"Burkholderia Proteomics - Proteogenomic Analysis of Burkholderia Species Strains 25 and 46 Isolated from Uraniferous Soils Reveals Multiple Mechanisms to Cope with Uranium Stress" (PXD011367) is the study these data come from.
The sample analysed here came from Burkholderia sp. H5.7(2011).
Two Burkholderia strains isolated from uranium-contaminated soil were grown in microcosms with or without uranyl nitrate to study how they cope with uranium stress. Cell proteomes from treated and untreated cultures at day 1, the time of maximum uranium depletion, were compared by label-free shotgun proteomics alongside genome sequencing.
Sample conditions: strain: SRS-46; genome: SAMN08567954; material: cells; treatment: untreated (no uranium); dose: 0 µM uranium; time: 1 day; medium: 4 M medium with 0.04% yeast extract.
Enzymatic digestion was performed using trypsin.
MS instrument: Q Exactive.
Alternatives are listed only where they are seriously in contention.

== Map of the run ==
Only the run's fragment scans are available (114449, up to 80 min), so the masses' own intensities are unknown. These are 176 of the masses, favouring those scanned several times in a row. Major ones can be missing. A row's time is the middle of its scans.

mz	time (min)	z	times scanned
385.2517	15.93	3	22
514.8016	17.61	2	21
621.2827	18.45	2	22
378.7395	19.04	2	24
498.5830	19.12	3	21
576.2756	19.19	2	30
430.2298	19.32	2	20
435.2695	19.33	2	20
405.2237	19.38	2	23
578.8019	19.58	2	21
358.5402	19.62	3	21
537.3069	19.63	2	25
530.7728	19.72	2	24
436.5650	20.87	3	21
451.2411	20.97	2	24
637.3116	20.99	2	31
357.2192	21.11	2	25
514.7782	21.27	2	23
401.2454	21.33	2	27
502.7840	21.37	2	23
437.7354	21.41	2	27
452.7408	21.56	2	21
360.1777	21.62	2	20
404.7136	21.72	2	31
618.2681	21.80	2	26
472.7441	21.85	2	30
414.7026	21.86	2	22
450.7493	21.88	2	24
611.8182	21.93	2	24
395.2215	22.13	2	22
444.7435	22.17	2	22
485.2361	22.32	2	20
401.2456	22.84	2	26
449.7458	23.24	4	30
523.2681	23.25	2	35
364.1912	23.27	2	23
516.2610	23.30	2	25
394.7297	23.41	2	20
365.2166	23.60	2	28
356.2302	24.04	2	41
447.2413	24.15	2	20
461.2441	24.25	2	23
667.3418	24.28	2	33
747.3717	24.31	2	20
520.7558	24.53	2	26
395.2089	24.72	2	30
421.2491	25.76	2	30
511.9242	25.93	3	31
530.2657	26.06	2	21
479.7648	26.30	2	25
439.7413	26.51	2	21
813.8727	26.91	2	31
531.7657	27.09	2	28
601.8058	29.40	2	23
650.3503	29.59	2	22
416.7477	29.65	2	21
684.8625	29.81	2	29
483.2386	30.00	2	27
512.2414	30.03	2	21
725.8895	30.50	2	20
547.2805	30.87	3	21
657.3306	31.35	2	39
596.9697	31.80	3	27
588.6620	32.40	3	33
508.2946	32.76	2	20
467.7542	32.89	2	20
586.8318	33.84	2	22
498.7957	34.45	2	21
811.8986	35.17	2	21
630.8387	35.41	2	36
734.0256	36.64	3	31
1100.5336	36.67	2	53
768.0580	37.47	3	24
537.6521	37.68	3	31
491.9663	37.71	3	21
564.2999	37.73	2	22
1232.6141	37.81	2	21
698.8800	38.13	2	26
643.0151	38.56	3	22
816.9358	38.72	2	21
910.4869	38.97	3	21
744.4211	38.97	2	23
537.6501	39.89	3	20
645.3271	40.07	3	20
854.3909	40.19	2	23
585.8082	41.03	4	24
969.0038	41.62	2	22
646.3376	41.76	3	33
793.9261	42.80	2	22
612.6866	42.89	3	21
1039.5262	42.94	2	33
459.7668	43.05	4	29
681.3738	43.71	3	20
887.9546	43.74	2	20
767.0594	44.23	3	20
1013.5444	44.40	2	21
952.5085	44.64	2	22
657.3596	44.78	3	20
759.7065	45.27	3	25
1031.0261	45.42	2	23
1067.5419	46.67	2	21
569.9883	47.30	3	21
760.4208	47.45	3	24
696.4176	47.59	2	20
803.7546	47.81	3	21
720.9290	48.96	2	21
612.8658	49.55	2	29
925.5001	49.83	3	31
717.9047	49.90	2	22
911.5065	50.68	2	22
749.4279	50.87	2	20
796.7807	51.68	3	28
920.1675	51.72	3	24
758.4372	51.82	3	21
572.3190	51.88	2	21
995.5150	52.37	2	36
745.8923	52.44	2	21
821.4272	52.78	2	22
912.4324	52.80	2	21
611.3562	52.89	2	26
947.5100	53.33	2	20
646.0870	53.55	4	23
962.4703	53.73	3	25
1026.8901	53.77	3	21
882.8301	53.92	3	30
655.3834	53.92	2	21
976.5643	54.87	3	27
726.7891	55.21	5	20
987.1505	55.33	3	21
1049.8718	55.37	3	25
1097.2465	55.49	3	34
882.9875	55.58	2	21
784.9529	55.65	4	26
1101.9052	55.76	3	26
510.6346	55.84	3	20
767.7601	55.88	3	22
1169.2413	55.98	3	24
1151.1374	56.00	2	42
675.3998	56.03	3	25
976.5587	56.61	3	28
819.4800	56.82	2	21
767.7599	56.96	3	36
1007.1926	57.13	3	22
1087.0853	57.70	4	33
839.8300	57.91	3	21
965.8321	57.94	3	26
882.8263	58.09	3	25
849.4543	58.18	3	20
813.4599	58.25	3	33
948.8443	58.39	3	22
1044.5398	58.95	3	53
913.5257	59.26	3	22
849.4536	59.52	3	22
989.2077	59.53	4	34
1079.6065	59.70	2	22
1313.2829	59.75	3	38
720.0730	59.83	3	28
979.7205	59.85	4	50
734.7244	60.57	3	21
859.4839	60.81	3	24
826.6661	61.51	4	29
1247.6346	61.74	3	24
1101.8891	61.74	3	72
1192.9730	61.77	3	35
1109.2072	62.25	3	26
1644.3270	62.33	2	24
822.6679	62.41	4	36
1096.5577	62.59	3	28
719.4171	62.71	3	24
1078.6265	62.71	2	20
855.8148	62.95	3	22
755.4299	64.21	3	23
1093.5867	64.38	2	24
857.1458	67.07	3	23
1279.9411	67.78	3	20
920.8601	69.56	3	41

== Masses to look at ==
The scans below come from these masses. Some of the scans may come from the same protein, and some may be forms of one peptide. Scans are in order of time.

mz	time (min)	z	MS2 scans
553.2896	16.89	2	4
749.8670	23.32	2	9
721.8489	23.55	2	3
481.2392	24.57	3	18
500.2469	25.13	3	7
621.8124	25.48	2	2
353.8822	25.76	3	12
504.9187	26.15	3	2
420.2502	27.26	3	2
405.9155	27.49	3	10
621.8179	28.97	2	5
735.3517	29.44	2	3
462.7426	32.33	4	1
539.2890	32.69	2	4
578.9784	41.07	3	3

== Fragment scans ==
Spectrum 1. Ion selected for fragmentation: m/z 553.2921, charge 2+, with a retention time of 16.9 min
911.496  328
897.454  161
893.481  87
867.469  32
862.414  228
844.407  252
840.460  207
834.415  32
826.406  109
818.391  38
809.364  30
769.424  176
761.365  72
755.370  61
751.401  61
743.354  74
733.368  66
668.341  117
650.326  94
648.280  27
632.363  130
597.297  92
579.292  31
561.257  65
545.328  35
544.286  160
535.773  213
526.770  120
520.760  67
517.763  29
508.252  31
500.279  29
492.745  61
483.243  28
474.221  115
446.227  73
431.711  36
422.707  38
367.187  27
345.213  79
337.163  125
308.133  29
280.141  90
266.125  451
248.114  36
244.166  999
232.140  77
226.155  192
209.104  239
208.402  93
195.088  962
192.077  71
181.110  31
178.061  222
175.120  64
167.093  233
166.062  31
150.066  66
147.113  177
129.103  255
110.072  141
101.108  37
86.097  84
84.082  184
Peptide matches: {"GHAAHSSLTPK": 0.99}
From: Acetylornithine deacetylase (WT26_13440, A0A1B4PSR0, Burkholderia cepacia)
Fragment matches:
147.113: y1
244.166: y2
345.213: y3
545.328: y5
632.363: y6
769.424: y7
840.460: y8
911.496: y9
195.088: b2
266.125: b3
337.163: b4
474.221: b5
561.257: b6
648.280: b7
761.365: b8
862.414: b9
431.711: b9(2+)
129.103: y1-H2O
226.155: y2-H2O
751.401: y7-H2O
893.481: y9-H2O
248.114: b3-H2O
743.354: b8-H2O
844.407: b9-H2O
422.707: b9-H2O(2+)
167.093: a2
446.227: a5
544.286: precursor-H2O(2+)
181.110: internal HA-CO
209.104: internal HA
280.141: internal HAA
84.082: immonium K-NH3
86.097: immonium L/I
101.108: immonium K
110.072: immonium H

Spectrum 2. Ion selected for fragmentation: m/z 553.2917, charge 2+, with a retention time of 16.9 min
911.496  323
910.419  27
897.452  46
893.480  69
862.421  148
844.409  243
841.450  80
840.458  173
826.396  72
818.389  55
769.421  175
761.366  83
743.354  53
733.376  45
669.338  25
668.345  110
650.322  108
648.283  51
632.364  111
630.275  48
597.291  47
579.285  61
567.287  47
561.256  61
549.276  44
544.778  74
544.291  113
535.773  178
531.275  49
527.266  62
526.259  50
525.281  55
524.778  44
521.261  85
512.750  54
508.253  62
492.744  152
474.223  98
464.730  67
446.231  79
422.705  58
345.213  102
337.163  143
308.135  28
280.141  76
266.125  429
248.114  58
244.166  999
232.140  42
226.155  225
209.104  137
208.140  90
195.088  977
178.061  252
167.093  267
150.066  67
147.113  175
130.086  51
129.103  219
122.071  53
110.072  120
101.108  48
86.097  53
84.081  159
Same precursor as scan 1 and at about the same time. Shared peaks include scan 1's b9, y1, y2, y3, y6, y7, y8 and y9.
Peptide matches: {"GHAAHSSLTPK": 0.99}
From: Acetylornithine deacetylase (WT26_13440, A0A1B4PSR0, Burkholderia cepacia)
Fragment matches:
147.113: y1
244.166: y2
345.213: y3
632.364: y6
769.421: y7
840.458: y8
911.496: y9
524.778: y10(2+)
195.088: b2
266.125: b3
337.163: b4
474.223: b5
561.256: b6
648.283: b7
761.366: b8
862.421: b9
129.103: y1-H2O
130.086: y1-NH3
226.155: y2-H2O
893.480: y9-H2O
248.114: b3-H2O
630.275: b7-H2O
743.354: b8-H2O
844.409: b9-H2O
422.705: b9-H2O(2+)
167.093: a2
733.376: a8
544.291: precursor-H2O(2+)
544.778: precursor-NH3(2+)
209.104: internal HA
280.141: internal HAA
84.081: immonium K-NH3
86.097: immonium L/I
101.108: immonium K
110.072: immonium H
525.281: y10(2+)+i

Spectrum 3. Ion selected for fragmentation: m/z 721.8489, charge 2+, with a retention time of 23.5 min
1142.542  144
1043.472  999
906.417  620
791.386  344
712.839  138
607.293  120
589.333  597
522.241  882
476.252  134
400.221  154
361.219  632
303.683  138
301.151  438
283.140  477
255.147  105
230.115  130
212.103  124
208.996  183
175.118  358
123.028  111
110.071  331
Peptide matches: {"GATAVHDSDLN[Deamidated]SVR": 0.99}
From: Large ribosomal subunit protein bL35 (rpmI, A0A081VDL0, Burkholderia cepacia)
Fragment matches:
175.118: y1
361.219: y3
476.252: y4
589.333: y5
791.386: y7
906.417: y8
1043.472: y9
522.241: y9(2+)
1142.542: y10
607.293: y11(2+)
230.115: b3
301.151: b4
400.221: b5
212.103: b3-H2O
283.140: b4-H2O
712.839: precursor-H2O(2+)
110.071: immonium H

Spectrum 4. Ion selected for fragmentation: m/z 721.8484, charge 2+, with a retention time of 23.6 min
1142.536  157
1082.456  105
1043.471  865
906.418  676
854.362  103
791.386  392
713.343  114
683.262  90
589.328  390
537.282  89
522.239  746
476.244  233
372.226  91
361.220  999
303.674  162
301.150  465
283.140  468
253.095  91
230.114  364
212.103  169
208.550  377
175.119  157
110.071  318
Same precursor as scan 3 and at about the same time. The peaks in common include that scan's y3, y4, y5, y7, y8, y9, y9(2+) and y10.
Peptide matches: {"GATAVHDSDLN[Deamidated]SVR": 0.99}
From: Large ribosomal subunit protein bL35 (rpmI, A0A081VDL0, Burkholderia cepacia)
Fragment matches:
175.119: y1
361.220: y3
476.244: y4
589.328: y5
791.386: y7
906.418: y8
1043.471: y9
522.239: y9(2+)
1142.536: y10
230.114: b3
301.150: b4
537.282: b6
854.362: b9
1082.456: b11
212.103: b3-H2O
283.140: b4-H2O
713.343: precursor-NH3(2+)
253.095: internal HD
110.071: immonium H

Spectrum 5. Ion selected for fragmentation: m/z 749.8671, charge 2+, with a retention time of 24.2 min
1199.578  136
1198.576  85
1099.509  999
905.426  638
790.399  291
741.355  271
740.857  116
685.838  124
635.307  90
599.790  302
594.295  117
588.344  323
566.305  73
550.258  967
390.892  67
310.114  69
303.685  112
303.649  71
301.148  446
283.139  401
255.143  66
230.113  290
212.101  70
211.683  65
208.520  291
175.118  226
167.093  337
Relative to scan 3, this peptide measures about 56.04 Da heavier. Shared peaks include scan 3's b3, b4 and y1. Shifted by that mass, divided by the ion's charge: that scan's y9 to 1099.509, y9(2+) to 550.258, y10 to 1198.576, y11(2+) to 635.307.
Peptide matches: {"GATAVH[Carbamidomethyl]DSDLNSVR": 0.90}
From: Large ribosomal subunit protein bL35 (rpmI, A0A081VDL0, Burkholderia cepacia)
Fragment matches:
175.118: y1
588.344: y5
790.399: y7
905.426: y8
1099.509: y9
550.258: y9(2+)
1198.576: y10
599.790: y10(2+)
635.307: y11(2+)
685.838: y12(2+)
230.113: b3
301.148: b4
594.295: b6
212.101: b3-H2O
283.139: b4-H2O
566.305: a6
740.857: precursor-H2O(2+)
741.355: precursor-NH3(2+)
310.114: internal H[Carbamidomethyl]D

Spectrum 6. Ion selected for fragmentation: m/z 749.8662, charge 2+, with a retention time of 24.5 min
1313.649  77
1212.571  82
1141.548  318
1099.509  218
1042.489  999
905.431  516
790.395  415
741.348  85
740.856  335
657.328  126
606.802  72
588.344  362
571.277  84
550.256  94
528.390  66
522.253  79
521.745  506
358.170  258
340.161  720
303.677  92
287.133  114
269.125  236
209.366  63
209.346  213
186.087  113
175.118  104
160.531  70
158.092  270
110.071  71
The same precursor as scan 5 and at about the same time. A modification may sit on another residue here, which would move the fragments between the two sites. Recurring here: that scan's y1, y5, y7 and y8.
Peptide matches: {"[Carbamidomethyl]-GATAVHDSDLNSVR": 0.70}
From: Large ribosomal subunit protein bL35 (rpmI, A0A081VDL0, Burkholderia cepacia), if the peptide is right
Fragment matches:
175.118: y1
588.344: y5
790.395: y7
905.431: y8
1042.489: y9
521.745: y9(2+)
1141.548: y10
571.277: y10(2+)
606.802: y11(2+)
1313.649: y12
657.328: y12(2+)
186.087: b2
287.133: b3
358.170: b4
269.125: b3-H2O
340.161: b4-H2O
158.092: a2
740.856: precursor-H2O(2+)
741.348: precursor-NH3(2+)
110.071: immonium H

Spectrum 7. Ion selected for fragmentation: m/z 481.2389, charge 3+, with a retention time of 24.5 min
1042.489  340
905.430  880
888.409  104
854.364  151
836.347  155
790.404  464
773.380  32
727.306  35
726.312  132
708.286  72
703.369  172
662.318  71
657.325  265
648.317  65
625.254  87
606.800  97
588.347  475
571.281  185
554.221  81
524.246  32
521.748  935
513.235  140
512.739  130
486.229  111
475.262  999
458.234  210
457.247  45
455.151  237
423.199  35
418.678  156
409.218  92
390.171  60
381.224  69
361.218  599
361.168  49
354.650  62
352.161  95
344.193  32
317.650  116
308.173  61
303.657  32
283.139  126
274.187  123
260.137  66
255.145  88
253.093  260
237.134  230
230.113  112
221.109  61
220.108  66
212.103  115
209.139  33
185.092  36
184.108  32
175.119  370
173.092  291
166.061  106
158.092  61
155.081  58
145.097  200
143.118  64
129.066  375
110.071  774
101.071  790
Relative to scan 5, the neutral mass is about 57.02 Da lighter. The peaks in common include scan 5's b3, y1, y5, y7 and y8. Shifted by that mass, divided by the ion's charge: scan 5's y9 to 1042.489, y9(2+) to 521.748, y10(2+) to 571.281, y11(2+) to 606.800, y12(2+) to 657.325.
Peptide matches: {"GATAVHDSDLNSVR": 0.99}
From: Large ribosomal subunit protein bL35 (rpmI, A0A081VDL0, Burkholderia cepacia)
Fragment matches:
175.119: y1
274.187: y2
361.218: y3
475.262: y4
588.347: y5
703.369: y6
790.404: y7
905.430: y8
1042.489: y9
521.748: y9(2+)
571.281: y10(2+)
606.800: y11(2+)
657.325: y12(2+)
129.066: b2
230.113: b3
854.364: b9
158.092: y1-NH3
344.193: y3-NH3
457.247: y4-H2O
458.234: y4-NH3
773.380: y7-NH3
888.409: y8-NH3
512.739: y9-H2O(2+)
513.235: y9-NH3(2+)
648.317: y12-H2O(2+)
212.103: b3-H2O
283.139: b4-H2O
260.137: b6-H2O(2+)
317.650: b7-H2O(2+)
361.168: b8-H2O(2+)
836.347: b9-H2O
418.678: b9-H2O(2+)
101.071: a2
145.097: internal AT-CO
155.081: internal AT-H2O
173.092: internal AT
209.139: internal VH-CO
237.134: internal VH
253.093: internal HD
308.173: internal AVH
352.161: internal VHD
409.218: internal TAVH
423.199: internal AVHD
455.151: internal HDSD
110.071: immonium H

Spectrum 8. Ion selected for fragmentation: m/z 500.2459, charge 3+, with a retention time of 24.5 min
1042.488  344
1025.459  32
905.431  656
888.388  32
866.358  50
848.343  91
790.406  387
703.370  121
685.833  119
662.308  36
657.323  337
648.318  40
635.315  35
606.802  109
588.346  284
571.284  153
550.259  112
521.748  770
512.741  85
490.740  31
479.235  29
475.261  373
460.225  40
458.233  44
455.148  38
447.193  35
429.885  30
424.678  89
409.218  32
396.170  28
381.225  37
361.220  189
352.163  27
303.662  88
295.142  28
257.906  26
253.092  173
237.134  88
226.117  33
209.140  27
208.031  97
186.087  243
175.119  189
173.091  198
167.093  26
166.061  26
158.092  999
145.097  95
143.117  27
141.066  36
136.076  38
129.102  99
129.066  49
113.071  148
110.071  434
Same neutral mass and time as scan 5, whose y5, y7, y8, y9(2+), y11(2+) and y12(2+) recur. So it is probably the same peptide, although on its own this scan gives no match.
Peptide matches: no confident match

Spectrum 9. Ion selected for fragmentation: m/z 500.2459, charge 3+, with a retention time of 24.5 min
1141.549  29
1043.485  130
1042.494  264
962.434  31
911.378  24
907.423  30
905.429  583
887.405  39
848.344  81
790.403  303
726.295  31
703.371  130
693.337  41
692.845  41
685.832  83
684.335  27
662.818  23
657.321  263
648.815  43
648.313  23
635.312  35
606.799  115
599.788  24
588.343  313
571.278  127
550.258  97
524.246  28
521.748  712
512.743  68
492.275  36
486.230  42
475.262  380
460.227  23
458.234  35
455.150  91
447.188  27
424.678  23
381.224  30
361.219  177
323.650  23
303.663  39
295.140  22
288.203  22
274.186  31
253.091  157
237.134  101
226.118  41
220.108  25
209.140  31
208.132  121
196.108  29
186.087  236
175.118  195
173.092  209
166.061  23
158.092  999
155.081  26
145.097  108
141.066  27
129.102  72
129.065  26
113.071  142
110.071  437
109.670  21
The same neutral mass as scan 5, in a different charge state and at about the same time. A modification may sit on another residue here, which would move the fragments between the two sites. The peaks in common include that scan's y1, y5, y7 and y8.
Peptide matches: {"[Carbamidomethyl]-GATAVHDSDLNSVR": 0.85}
From: Large ribosomal subunit protein bL35 (rpmI, A0A081VDL0, Burkholderia cepacia)
Fragment matches:
175.118: y1
274.186: y2
361.219: y3
475.262: y4
588.343: y5
703.371: y6
790.403: y7
905.429: y8
1042.494: y9
521.748: y9(2+)
1141.549: y10
571.278: y10(2+)
606.799: y11(2+)
657.321: y12(2+)
692.845: y13(2+)
186.087: b2
911.378: b9
512.743: b10(2+)
662.818: b13(2+)
458.234: y4-NH3
887.405: y8-H2O
648.313: y12-H2O(2+)
648.815: y12-NH3(2+)
684.335: y13-NH3(2+)
447.188: b9-H2O(2+)
158.092: a2
145.097: internal AT-CO
155.081: internal AT-H2O
173.092: internal AT
209.140: internal VH-CO
237.134: internal VH
253.091: internal HD
455.150: internal HDSD
110.071: immonium H

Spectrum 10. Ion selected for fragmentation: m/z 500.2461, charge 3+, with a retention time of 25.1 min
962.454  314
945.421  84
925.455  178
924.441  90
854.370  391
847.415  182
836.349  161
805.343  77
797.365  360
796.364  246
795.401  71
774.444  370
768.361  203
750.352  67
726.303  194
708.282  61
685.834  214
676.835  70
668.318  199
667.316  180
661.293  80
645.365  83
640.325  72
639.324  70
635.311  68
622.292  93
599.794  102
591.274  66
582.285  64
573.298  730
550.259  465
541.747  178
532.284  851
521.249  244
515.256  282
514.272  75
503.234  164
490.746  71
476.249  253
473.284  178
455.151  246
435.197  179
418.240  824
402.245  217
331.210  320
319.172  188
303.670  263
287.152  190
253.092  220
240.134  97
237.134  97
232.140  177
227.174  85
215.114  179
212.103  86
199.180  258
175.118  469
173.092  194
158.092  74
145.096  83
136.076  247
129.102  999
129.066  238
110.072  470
Peptide matches: no reliable match

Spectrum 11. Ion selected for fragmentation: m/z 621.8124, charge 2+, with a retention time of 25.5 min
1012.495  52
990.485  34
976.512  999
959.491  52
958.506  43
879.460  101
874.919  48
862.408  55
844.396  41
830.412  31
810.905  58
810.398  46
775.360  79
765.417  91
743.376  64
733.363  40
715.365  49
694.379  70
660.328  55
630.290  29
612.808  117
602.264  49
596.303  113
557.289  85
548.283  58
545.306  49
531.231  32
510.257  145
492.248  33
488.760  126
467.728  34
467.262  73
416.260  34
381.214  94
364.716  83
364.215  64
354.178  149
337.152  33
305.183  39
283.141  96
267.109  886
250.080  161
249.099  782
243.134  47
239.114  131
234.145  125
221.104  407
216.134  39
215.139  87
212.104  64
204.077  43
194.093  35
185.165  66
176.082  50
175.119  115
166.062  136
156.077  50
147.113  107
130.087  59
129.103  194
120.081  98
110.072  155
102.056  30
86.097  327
Peptide matches: {"EHPNAAIEFSK": 0.99}
From: Acetylornithine deacetylase (WT26_13440, A0A1B4PSR0, Burkholderia cepacia)
Fragment matches:
147.113: y1
234.145: y2
381.214: y3
510.257: y4
694.379: y6
765.417: y7
879.460: y8
976.512: y9
488.760: y9(2+)
557.289: y10(2+)
267.109: b2
733.363: b7
862.408: b8
129.103: y1-H2O
130.087: y1-NH3
216.134: y2-H2O
492.248: y4-H2O
958.506: y9-H2O
959.491: y9-NH3
548.283: y10-H2O(2+)
249.099: b2-H2O
531.231: b5-H2O
602.264: b6-H2O
844.396: b8-H2O
102.056: a1
239.114: a2
612.808: precursor-H2O(2+)
212.104: internal PN
215.139: internal IE-CO
243.134: internal IE
283.141: internal PNA
354.178: internal PNAA
467.262: internal PNAAI
596.303: internal PNAAIE
86.097: immonium L/I
110.072: immonium H
120.081: immonium F

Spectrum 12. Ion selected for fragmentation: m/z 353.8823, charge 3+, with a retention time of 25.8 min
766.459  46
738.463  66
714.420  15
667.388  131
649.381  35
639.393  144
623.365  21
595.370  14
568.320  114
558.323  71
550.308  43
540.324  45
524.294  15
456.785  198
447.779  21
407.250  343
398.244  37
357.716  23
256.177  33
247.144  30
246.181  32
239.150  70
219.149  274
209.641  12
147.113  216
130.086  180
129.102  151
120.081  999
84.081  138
Peptide matches: {"FVVRPGGTVK": 0.99}
From: Large ribosomal subunit protein bL35 (rpmI, A0A081VDL0, Burkholderia cepacia)
Fragment matches:
147.113: y1
246.181: y2
558.323: y6
714.420: y7
357.716: y7(2+)
407.250: y8(2+)
456.785: y9(2+)
247.144: b2
129.102: y1-H2O
130.086: y1-NH3
398.244: y8-H2O(2+)
447.779: y9-H2O(2+)
219.149: a2
256.177: internal VR
84.081: immonium K-NH3
120.081: immonium F

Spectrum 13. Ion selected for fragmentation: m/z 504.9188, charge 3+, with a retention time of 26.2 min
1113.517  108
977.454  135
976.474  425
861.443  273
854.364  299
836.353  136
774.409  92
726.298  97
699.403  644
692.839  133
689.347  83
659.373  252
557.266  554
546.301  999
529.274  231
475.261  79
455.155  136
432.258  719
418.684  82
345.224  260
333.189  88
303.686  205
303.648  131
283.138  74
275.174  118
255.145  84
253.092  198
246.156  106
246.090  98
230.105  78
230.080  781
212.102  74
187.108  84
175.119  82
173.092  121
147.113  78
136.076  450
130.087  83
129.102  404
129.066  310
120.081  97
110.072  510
Compared with scan 5, the neutral mass is about 14.01 Da heavier. Shifted by that mass, divided by the ion's charge: that scan's y9 to 1113.517 (y10 here), y9(2+) to 557.266 (y10(2+) here), y12(2+) to 692.839 (y13(2+) here).
Peptide matches: {"GATAVHDSDLNSVRA": 0.99}
From: Large ribosomal subunit protein bL35 (rpmI, A0A081VDL0, Burkholderia cepacia)
Fragment matches:
246.156: y2
345.224: y3
432.258: y4
546.301: y5
659.373: y6
774.409: y7
861.443: y8
976.474: y9
1113.517: y10
557.266: y10(2+)
692.839: y13(2+)
129.066: b2
854.364: b9
529.274: y5-NH3
212.102: b3-H2O
283.138: b4-H2O
836.353: b9-H2O
418.684: b9-H2O(2+)
173.092: internal AT
187.108: internal SV
253.092: internal HD
455.155: internal HDSD
110.072: immonium H

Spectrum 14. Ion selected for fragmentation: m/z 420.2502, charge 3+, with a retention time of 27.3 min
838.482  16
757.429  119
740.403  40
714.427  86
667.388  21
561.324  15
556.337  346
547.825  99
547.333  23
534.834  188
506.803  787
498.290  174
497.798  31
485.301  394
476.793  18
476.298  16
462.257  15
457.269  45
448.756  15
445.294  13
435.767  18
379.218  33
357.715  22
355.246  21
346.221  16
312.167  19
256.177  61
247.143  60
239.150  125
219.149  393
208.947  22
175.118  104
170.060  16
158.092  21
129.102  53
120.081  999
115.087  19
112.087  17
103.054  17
Compared with scan 12, the neutral mass is about 199.10 Da heavier. The peaks in common include that scan's b2. Moved by the same mass, divided by the ion's charge: scan 12's y1 to 346.221 (y2 here), y6 to 757.429 (y7 here), y8(2+) to 506.803 (y9(2+) here), y9(2+) to 556.337 (y10(2+) here).
Peptide matches: {"FVVRPGGTVK[Carbamyl]R": 0.90}
From: Large ribosomal subunit protein bL35 (rpmI, A0A081VDL0, Burkholderia cepacia)
Fragment matches:
175.118: y1
346.221: y2
757.429: y7
379.218: y7(2+)
506.803: y9(2+)
556.337: y10(2+)
247.143: b2
457.269: b9(2+)
158.092: y1-NH3
740.403: y7-NH3
497.798: y9-H2O(2+)
498.290: y9-NH3(2+)
547.333: y10-H2O(2+)
547.825: y10-NH3(2+)
448.756: b9-NH3(2+)
219.149: a2
256.177: internal VR
355.246: internal VVR
112.087: immonium R-NH3
120.081: immonium F

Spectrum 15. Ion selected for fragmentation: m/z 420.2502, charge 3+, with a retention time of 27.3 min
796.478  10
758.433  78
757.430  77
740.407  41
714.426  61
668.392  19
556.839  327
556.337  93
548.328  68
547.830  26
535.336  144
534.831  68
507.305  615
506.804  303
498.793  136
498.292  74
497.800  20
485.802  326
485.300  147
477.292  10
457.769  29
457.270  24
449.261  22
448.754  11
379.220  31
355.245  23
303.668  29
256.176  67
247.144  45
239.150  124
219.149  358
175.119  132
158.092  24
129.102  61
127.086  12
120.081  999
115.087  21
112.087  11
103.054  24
The same precursor as scan 14 and at about the same time. Shared peaks include scan 14's b2, b9(2+), y1, y7, y7(2+), y9(2+) and y10(2+).
Peptide matches: {"FVVRPGGTVK[Carbamyl]R": 0.75}
From: Large ribosomal subunit protein bL35 (rpmI, A0A081VDL0, Burkholderia cepacia), if the peptide is right
Fragment matches:
175.119: y1
757.430: y7
379.220: y7(2+)
506.804: y9(2+)
556.337: y10(2+)
247.144: b2
457.270: b9(2+)
158.092: y1-NH3
740.407: y7-NH3
497.800: y9-H2O(2+)
498.292: y9-NH3(2+)
547.830: y10-NH3(2+)
448.754: b9-NH3(2+)
219.149: a2
256.176: internal VR
355.245: internal VVR
112.087: immonium R-NH3
120.081: immonium F

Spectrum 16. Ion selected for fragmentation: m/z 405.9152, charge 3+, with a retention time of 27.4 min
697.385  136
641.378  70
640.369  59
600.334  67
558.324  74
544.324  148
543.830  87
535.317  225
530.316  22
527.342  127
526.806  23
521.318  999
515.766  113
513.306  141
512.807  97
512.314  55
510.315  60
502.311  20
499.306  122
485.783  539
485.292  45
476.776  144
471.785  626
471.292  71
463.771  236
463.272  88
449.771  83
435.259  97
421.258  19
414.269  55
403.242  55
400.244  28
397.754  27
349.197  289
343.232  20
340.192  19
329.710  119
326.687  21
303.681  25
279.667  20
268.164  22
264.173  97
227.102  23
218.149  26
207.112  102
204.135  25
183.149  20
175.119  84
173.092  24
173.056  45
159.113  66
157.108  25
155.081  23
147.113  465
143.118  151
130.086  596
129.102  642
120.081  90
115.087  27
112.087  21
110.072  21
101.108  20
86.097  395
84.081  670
Relative to scan 12, this peptide measures about 156.10 Da heavier. Recurring here: scan 12's y1 and y6. Moved by the same mass: that scan's b2 to 403.242 (b3 here).
Peptide matches: {"RFVVRPGGTVK": 0.99}
From: Large ribosomal subunit protein bL35 (rpmI, A0A081VDL0, Burkholderia cepacia)
Fragment matches:
147.113: y1
558.324: y6
279.667: y6(2+)
530.316: y10(2+)
403.242: b3
502.311: b4
329.710: b5(2+)
435.259: b8(2+)
485.783: b9(2+)
535.317: b10(2+)
129.102: y1-H2O
130.086: y1-NH3
349.197: y7-NH3(2+)
521.318: y10-H2O(2+)
485.292: b4-NH3
641.378: b5-NH3
476.776: b9-H2O(2+)
526.806: b10-NH3(2+)
400.244: precursor-NH3(3+)
155.081: internal PG
84.081: immonium K-NH3
101.108: immonium K
112.087: immonium R-NH3
120.081: immonium F

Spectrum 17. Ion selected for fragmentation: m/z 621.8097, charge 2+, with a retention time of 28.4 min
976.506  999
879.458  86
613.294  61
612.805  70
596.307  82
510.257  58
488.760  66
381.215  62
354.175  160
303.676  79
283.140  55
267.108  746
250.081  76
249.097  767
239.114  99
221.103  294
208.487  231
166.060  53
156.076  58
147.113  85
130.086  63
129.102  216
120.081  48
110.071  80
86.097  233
The same precursor as scan 11, but 3 min later. Shared peaks include that scan's b2, y1, y3, y4, y8, y9 and y9(2+).
Peptide matches: {"EHPNAAIEFSK": 0.99}
From: Acetylornithine deacetylase (WT26_13440, A0A1B4PSR0, Burkholderia cepacia)
Fragment matches:
147.113: y1
381.215: y3
510.257: y4
879.458: y8
976.506: y9
488.760: y9(2+)
267.108: b2
129.102: y1-H2O
130.086: y1-NH3
249.097: b2-H2O
239.114: a2
612.805: precursor-H2O(2+)
613.294: precursor-NH3(2+)
283.140: internal PNA
354.175: internal PNAA
596.307: internal PNAAIE
86.097: immonium L/I
110.071: immonium H
120.081: immonium F

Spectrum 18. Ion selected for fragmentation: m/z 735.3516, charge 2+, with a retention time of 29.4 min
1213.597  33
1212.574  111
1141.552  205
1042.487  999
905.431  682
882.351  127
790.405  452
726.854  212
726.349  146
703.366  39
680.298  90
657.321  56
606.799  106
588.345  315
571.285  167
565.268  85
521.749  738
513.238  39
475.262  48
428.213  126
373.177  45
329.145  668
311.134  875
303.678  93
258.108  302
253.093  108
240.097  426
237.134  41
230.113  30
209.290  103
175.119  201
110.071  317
Compared with scan 7, this peptide measures about 27.99 Da heavier. Shared peaks include scan 7's y6, y7, y8, y9, y9(2+), y10(2+), y11(2+) and y12(2+). Moved by the same mass: that scan's b3 to 258.108, b9 to 882.351.
Peptide matches: {"[Formyl]-GATAVHDSDLNSVR": 0.90}
From: Large ribosomal subunit protein bL35 (rpmI, A0A081VDL0, Burkholderia cepacia)
Fragment matches:
175.119: y1
475.262: y4
588.345: y5
703.366: y6
790.405: y7
905.431: y8
1042.487: y9
521.749: y9(2+)
1141.552: y10
571.285: y10(2+)
606.799: y11(2+)
657.321: y12(2+)
258.108: b3
329.145: b4
428.213: b5
565.268: b6
680.298: b7
882.351: b9
513.238: y9-NH3(2+)
240.097: b3-H2O
311.134: b4-H2O
230.113: a3
726.349: precursor-H2O(2+)
237.134: internal VH
253.093: internal HD
110.071: immonium H
726.854: precursor-H2O(2+)+i

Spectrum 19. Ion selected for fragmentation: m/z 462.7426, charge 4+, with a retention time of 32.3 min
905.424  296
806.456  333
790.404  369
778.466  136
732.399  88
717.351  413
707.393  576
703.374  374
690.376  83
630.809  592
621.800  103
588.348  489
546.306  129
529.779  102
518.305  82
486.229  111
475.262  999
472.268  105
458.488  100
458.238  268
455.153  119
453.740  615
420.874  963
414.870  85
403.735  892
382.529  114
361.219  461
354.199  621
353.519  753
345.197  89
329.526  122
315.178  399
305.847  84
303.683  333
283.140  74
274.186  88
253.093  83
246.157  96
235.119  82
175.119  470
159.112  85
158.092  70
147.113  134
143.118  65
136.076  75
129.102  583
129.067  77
Relative to scan 5, this peptide measures about 349.22 Da heavier. Shared peaks include scan 5's y1, y5, y7 and y8.
Peptide matches: {"HLRGATAVHDSDLNSVR": 0.99}
From: Large ribosomal subunit protein bL35 (rpmI, A0A081VDL0, Burkholderia cepacia)
Fragment matches:
175.119: y1
274.186: y2
361.219: y3
475.262: y4
588.348: y5
703.374: y6
790.404: y7
905.424: y8
707.393: b7
354.199: b7(2+)
806.456: b8
403.735: b8(2+)
472.268: b9(2+)
315.178: b9(3+)
529.779: b10(2+)
353.519: b10(3+)
382.529: b11(3+)
630.809: b12(2+)
420.874: b12(3+)
158.092: y1-NH3
690.376: b7-NH3
345.197: b7-H2O(2+)
621.800: b12-H2O(2+)
778.466: a8
458.238: precursor-H2O(4+)
458.488: precursor-NH3(4+)
129.067: internal GA
253.093: internal HD
455.153: internal HDSD

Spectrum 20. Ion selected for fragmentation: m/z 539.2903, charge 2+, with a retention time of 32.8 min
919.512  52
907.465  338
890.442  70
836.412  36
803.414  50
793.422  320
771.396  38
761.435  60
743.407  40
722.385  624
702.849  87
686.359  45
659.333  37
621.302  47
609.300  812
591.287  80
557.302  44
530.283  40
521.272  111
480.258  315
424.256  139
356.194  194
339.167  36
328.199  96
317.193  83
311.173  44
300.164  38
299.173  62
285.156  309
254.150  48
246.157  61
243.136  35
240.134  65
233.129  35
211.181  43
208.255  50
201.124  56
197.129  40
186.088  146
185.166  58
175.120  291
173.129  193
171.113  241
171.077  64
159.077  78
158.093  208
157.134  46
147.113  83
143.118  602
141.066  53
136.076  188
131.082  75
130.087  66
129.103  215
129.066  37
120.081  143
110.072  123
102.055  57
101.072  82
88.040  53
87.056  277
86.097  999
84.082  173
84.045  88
Peptide matches: {"GLNAIEYAAR": 0.99}
From: Acetylornithine deacetylase (WT26_13440, A0A1B4PSR0, Burkholderia cepacia)
Fragment matches:
175.120: y1
246.157: y2
317.193: y3
480.258: y4
609.300: y5
722.385: y6
793.422: y7
907.465: y8
171.113: b2
285.156: b3
356.194: b4
158.093: y1-NH3
300.164: y3-NH3
591.287: y5-H2O
890.442: y8-NH3
339.167: b4-NH3
143.118: a2
328.199: a4
530.283: precursor-H2O(2+)
186.088: internal NA
243.136: internal IE
299.173: internal LNA
84.045: immonium E-H2O
86.097: immonium L/I
87.056: immonium N
102.055: immonium E
136.076: immonium Y

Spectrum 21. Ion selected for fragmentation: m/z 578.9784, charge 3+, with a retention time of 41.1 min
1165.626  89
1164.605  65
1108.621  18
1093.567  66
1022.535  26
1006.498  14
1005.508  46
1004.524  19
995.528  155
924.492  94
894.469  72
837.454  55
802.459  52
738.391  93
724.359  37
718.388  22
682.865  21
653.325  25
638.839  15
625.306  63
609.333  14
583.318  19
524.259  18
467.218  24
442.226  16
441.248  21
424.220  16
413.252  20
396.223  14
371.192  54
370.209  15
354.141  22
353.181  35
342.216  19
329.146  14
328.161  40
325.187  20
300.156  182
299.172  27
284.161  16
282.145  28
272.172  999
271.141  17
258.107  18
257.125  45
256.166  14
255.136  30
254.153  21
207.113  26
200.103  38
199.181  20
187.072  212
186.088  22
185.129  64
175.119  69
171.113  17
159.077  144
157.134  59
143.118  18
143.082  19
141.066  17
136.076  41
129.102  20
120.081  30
Peptide matches: {"DALAAQGIASVITHDPR": 0.99}
From: a variant or close relative of Acetylornithine deacetylase (WT26_13440, A0A1B4PSR0, Burkholderia cepacia)
Fragment matches:
175.119: y1
272.172: y2
524.259: y4
625.306: y5
738.391: y6
837.454: y7
924.492: y8
995.528: y9
1108.621: y10
1165.626: y11
583.318: y11(2+)
682.865: y13(2+)
718.388: y14(2+)
187.072: b2
300.156: b3
371.192: b4
442.226: b5
638.839: y12-NH3(2+)
282.145: b3-H2O
353.181: b4-H2O
424.220: b5-H2O
159.077: a2
143.082: internal AA
143.118: internal GI-CO
157.134: internal AL-CO
171.113: internal GI
185.129: internal AL
186.088: internal QG
200.103: internal AQ
256.166: internal ALA
257.125: internal AQG
271.141: internal AAQ
299.172: internal QGI
328.161: internal AAQG
354.141: internal THD
370.209: internal AQGI

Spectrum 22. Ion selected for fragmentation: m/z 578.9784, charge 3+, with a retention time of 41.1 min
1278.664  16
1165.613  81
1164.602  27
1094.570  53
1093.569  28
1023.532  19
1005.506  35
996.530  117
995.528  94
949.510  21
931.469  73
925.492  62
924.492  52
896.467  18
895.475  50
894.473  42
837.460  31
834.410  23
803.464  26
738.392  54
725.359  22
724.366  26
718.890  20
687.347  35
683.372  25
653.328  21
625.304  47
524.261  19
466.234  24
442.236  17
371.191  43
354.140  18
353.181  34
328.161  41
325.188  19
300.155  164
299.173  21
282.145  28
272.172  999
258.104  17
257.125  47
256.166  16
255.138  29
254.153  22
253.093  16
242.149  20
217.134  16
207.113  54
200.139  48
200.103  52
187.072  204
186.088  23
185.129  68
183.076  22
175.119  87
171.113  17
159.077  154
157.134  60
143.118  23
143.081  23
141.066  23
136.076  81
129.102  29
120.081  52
The same precursor as scan 21 and at about the same time. Shared peaks include scan 21's y1, y2, y4, y5, y6, y7, y8 and y9.
Peptide matches: {"DALAAQGIASVITHDPR": 0.99}
From: a variant or close relative of Acetylornithine deacetylase (WT26_13440, A0A1B4PSR0, Burkholderia cepacia)
Fragment matches:
175.119: y1
272.172: y2
524.261: y4
625.304: y5
738.392: y6
837.460: y7
924.492: y8
995.528: y9
187.072: b2
300.155: b3
371.191: b4
442.236: b5
282.145: b3-H2O
353.181: b4-H2O
159.077: a2
143.081: internal AA
143.118: internal GI-CO
157.134: internal AL-CO
171.113: internal GI
185.129: internal AL
186.088: internal QG
200.103: internal AQ
242.149: internal GIA
253.093: internal HD
256.166: internal ALA
257.125: internal AQG
299.173: internal QGI
328.161: internal AAQG
354.140: internal THD
996.530: y9+i
Apparently also in the isolation window: NLPFSYYVR/2 at m/z 579.80, with b3 325.188, y5 687.347, y6 834.410, y7 931.469

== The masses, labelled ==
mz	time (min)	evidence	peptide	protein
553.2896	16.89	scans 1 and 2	GHAAHSSLTPK	Acetylornithine deacetylase (A0A1B4PSR0)
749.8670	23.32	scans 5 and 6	GATAVH[Carbamidomethyl]DSDLNSVR	rpmI
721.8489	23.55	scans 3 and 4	GATAVHDSDLN[Deamidated]SVR	rpmI
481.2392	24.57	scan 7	GATAVHDSDLNSVR	rpmI
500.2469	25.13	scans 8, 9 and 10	[Carbamidomethyl]-GATAVHDSDLNSVR	rpmI
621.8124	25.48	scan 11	EHPNAAIEFSK	Acetylornithine deacetylase (A0A1B4PSR0)
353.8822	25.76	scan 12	FVVRPGGTVK	rpmI
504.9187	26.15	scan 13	GATAVHDSDLNSVRA	rpmI
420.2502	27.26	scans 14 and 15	FVVRPGGTVK[Carbamyl]R	rpmI
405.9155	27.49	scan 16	RFVVRPGGTVK	rpmI
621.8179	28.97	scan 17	EHPNAAIEFSK	Acetylornithine deacetylase (A0A1B4PSR0)
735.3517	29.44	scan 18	[Formyl]-GATAVHDSDLNSVR	rpmI
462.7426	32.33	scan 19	HLRGATAVHDSDLNSVR	rpmI
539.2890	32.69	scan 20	GLNAIEYAAR	Acetylornithine deacetylase (A0A1B4PSR0)
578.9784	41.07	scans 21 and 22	DALAAQGIASVITHDPR	a variant or close relative of Acetylornithine deacetylase (A0A1B4PSR0)

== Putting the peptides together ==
- Scans 1, 2, 11, 17, 20, 21 and 22: 4 peptides of Acetylornithine deacetylase (WT26_13440, A0A1B4PSR0, Burkholderia cepacia) or of its close relatives.
- Scans 3, 4, 5, 7, 9, 12, 13, 14, 16, 18 and 19: 6 peptides of Large ribosomal subunit protein bL35 (rpmI, A0A081VDL0, Burkholderia cepacia). These scans cover residues 13-24 and 43-60 of its 65 residues. Scans 6 and 15 may belong here too.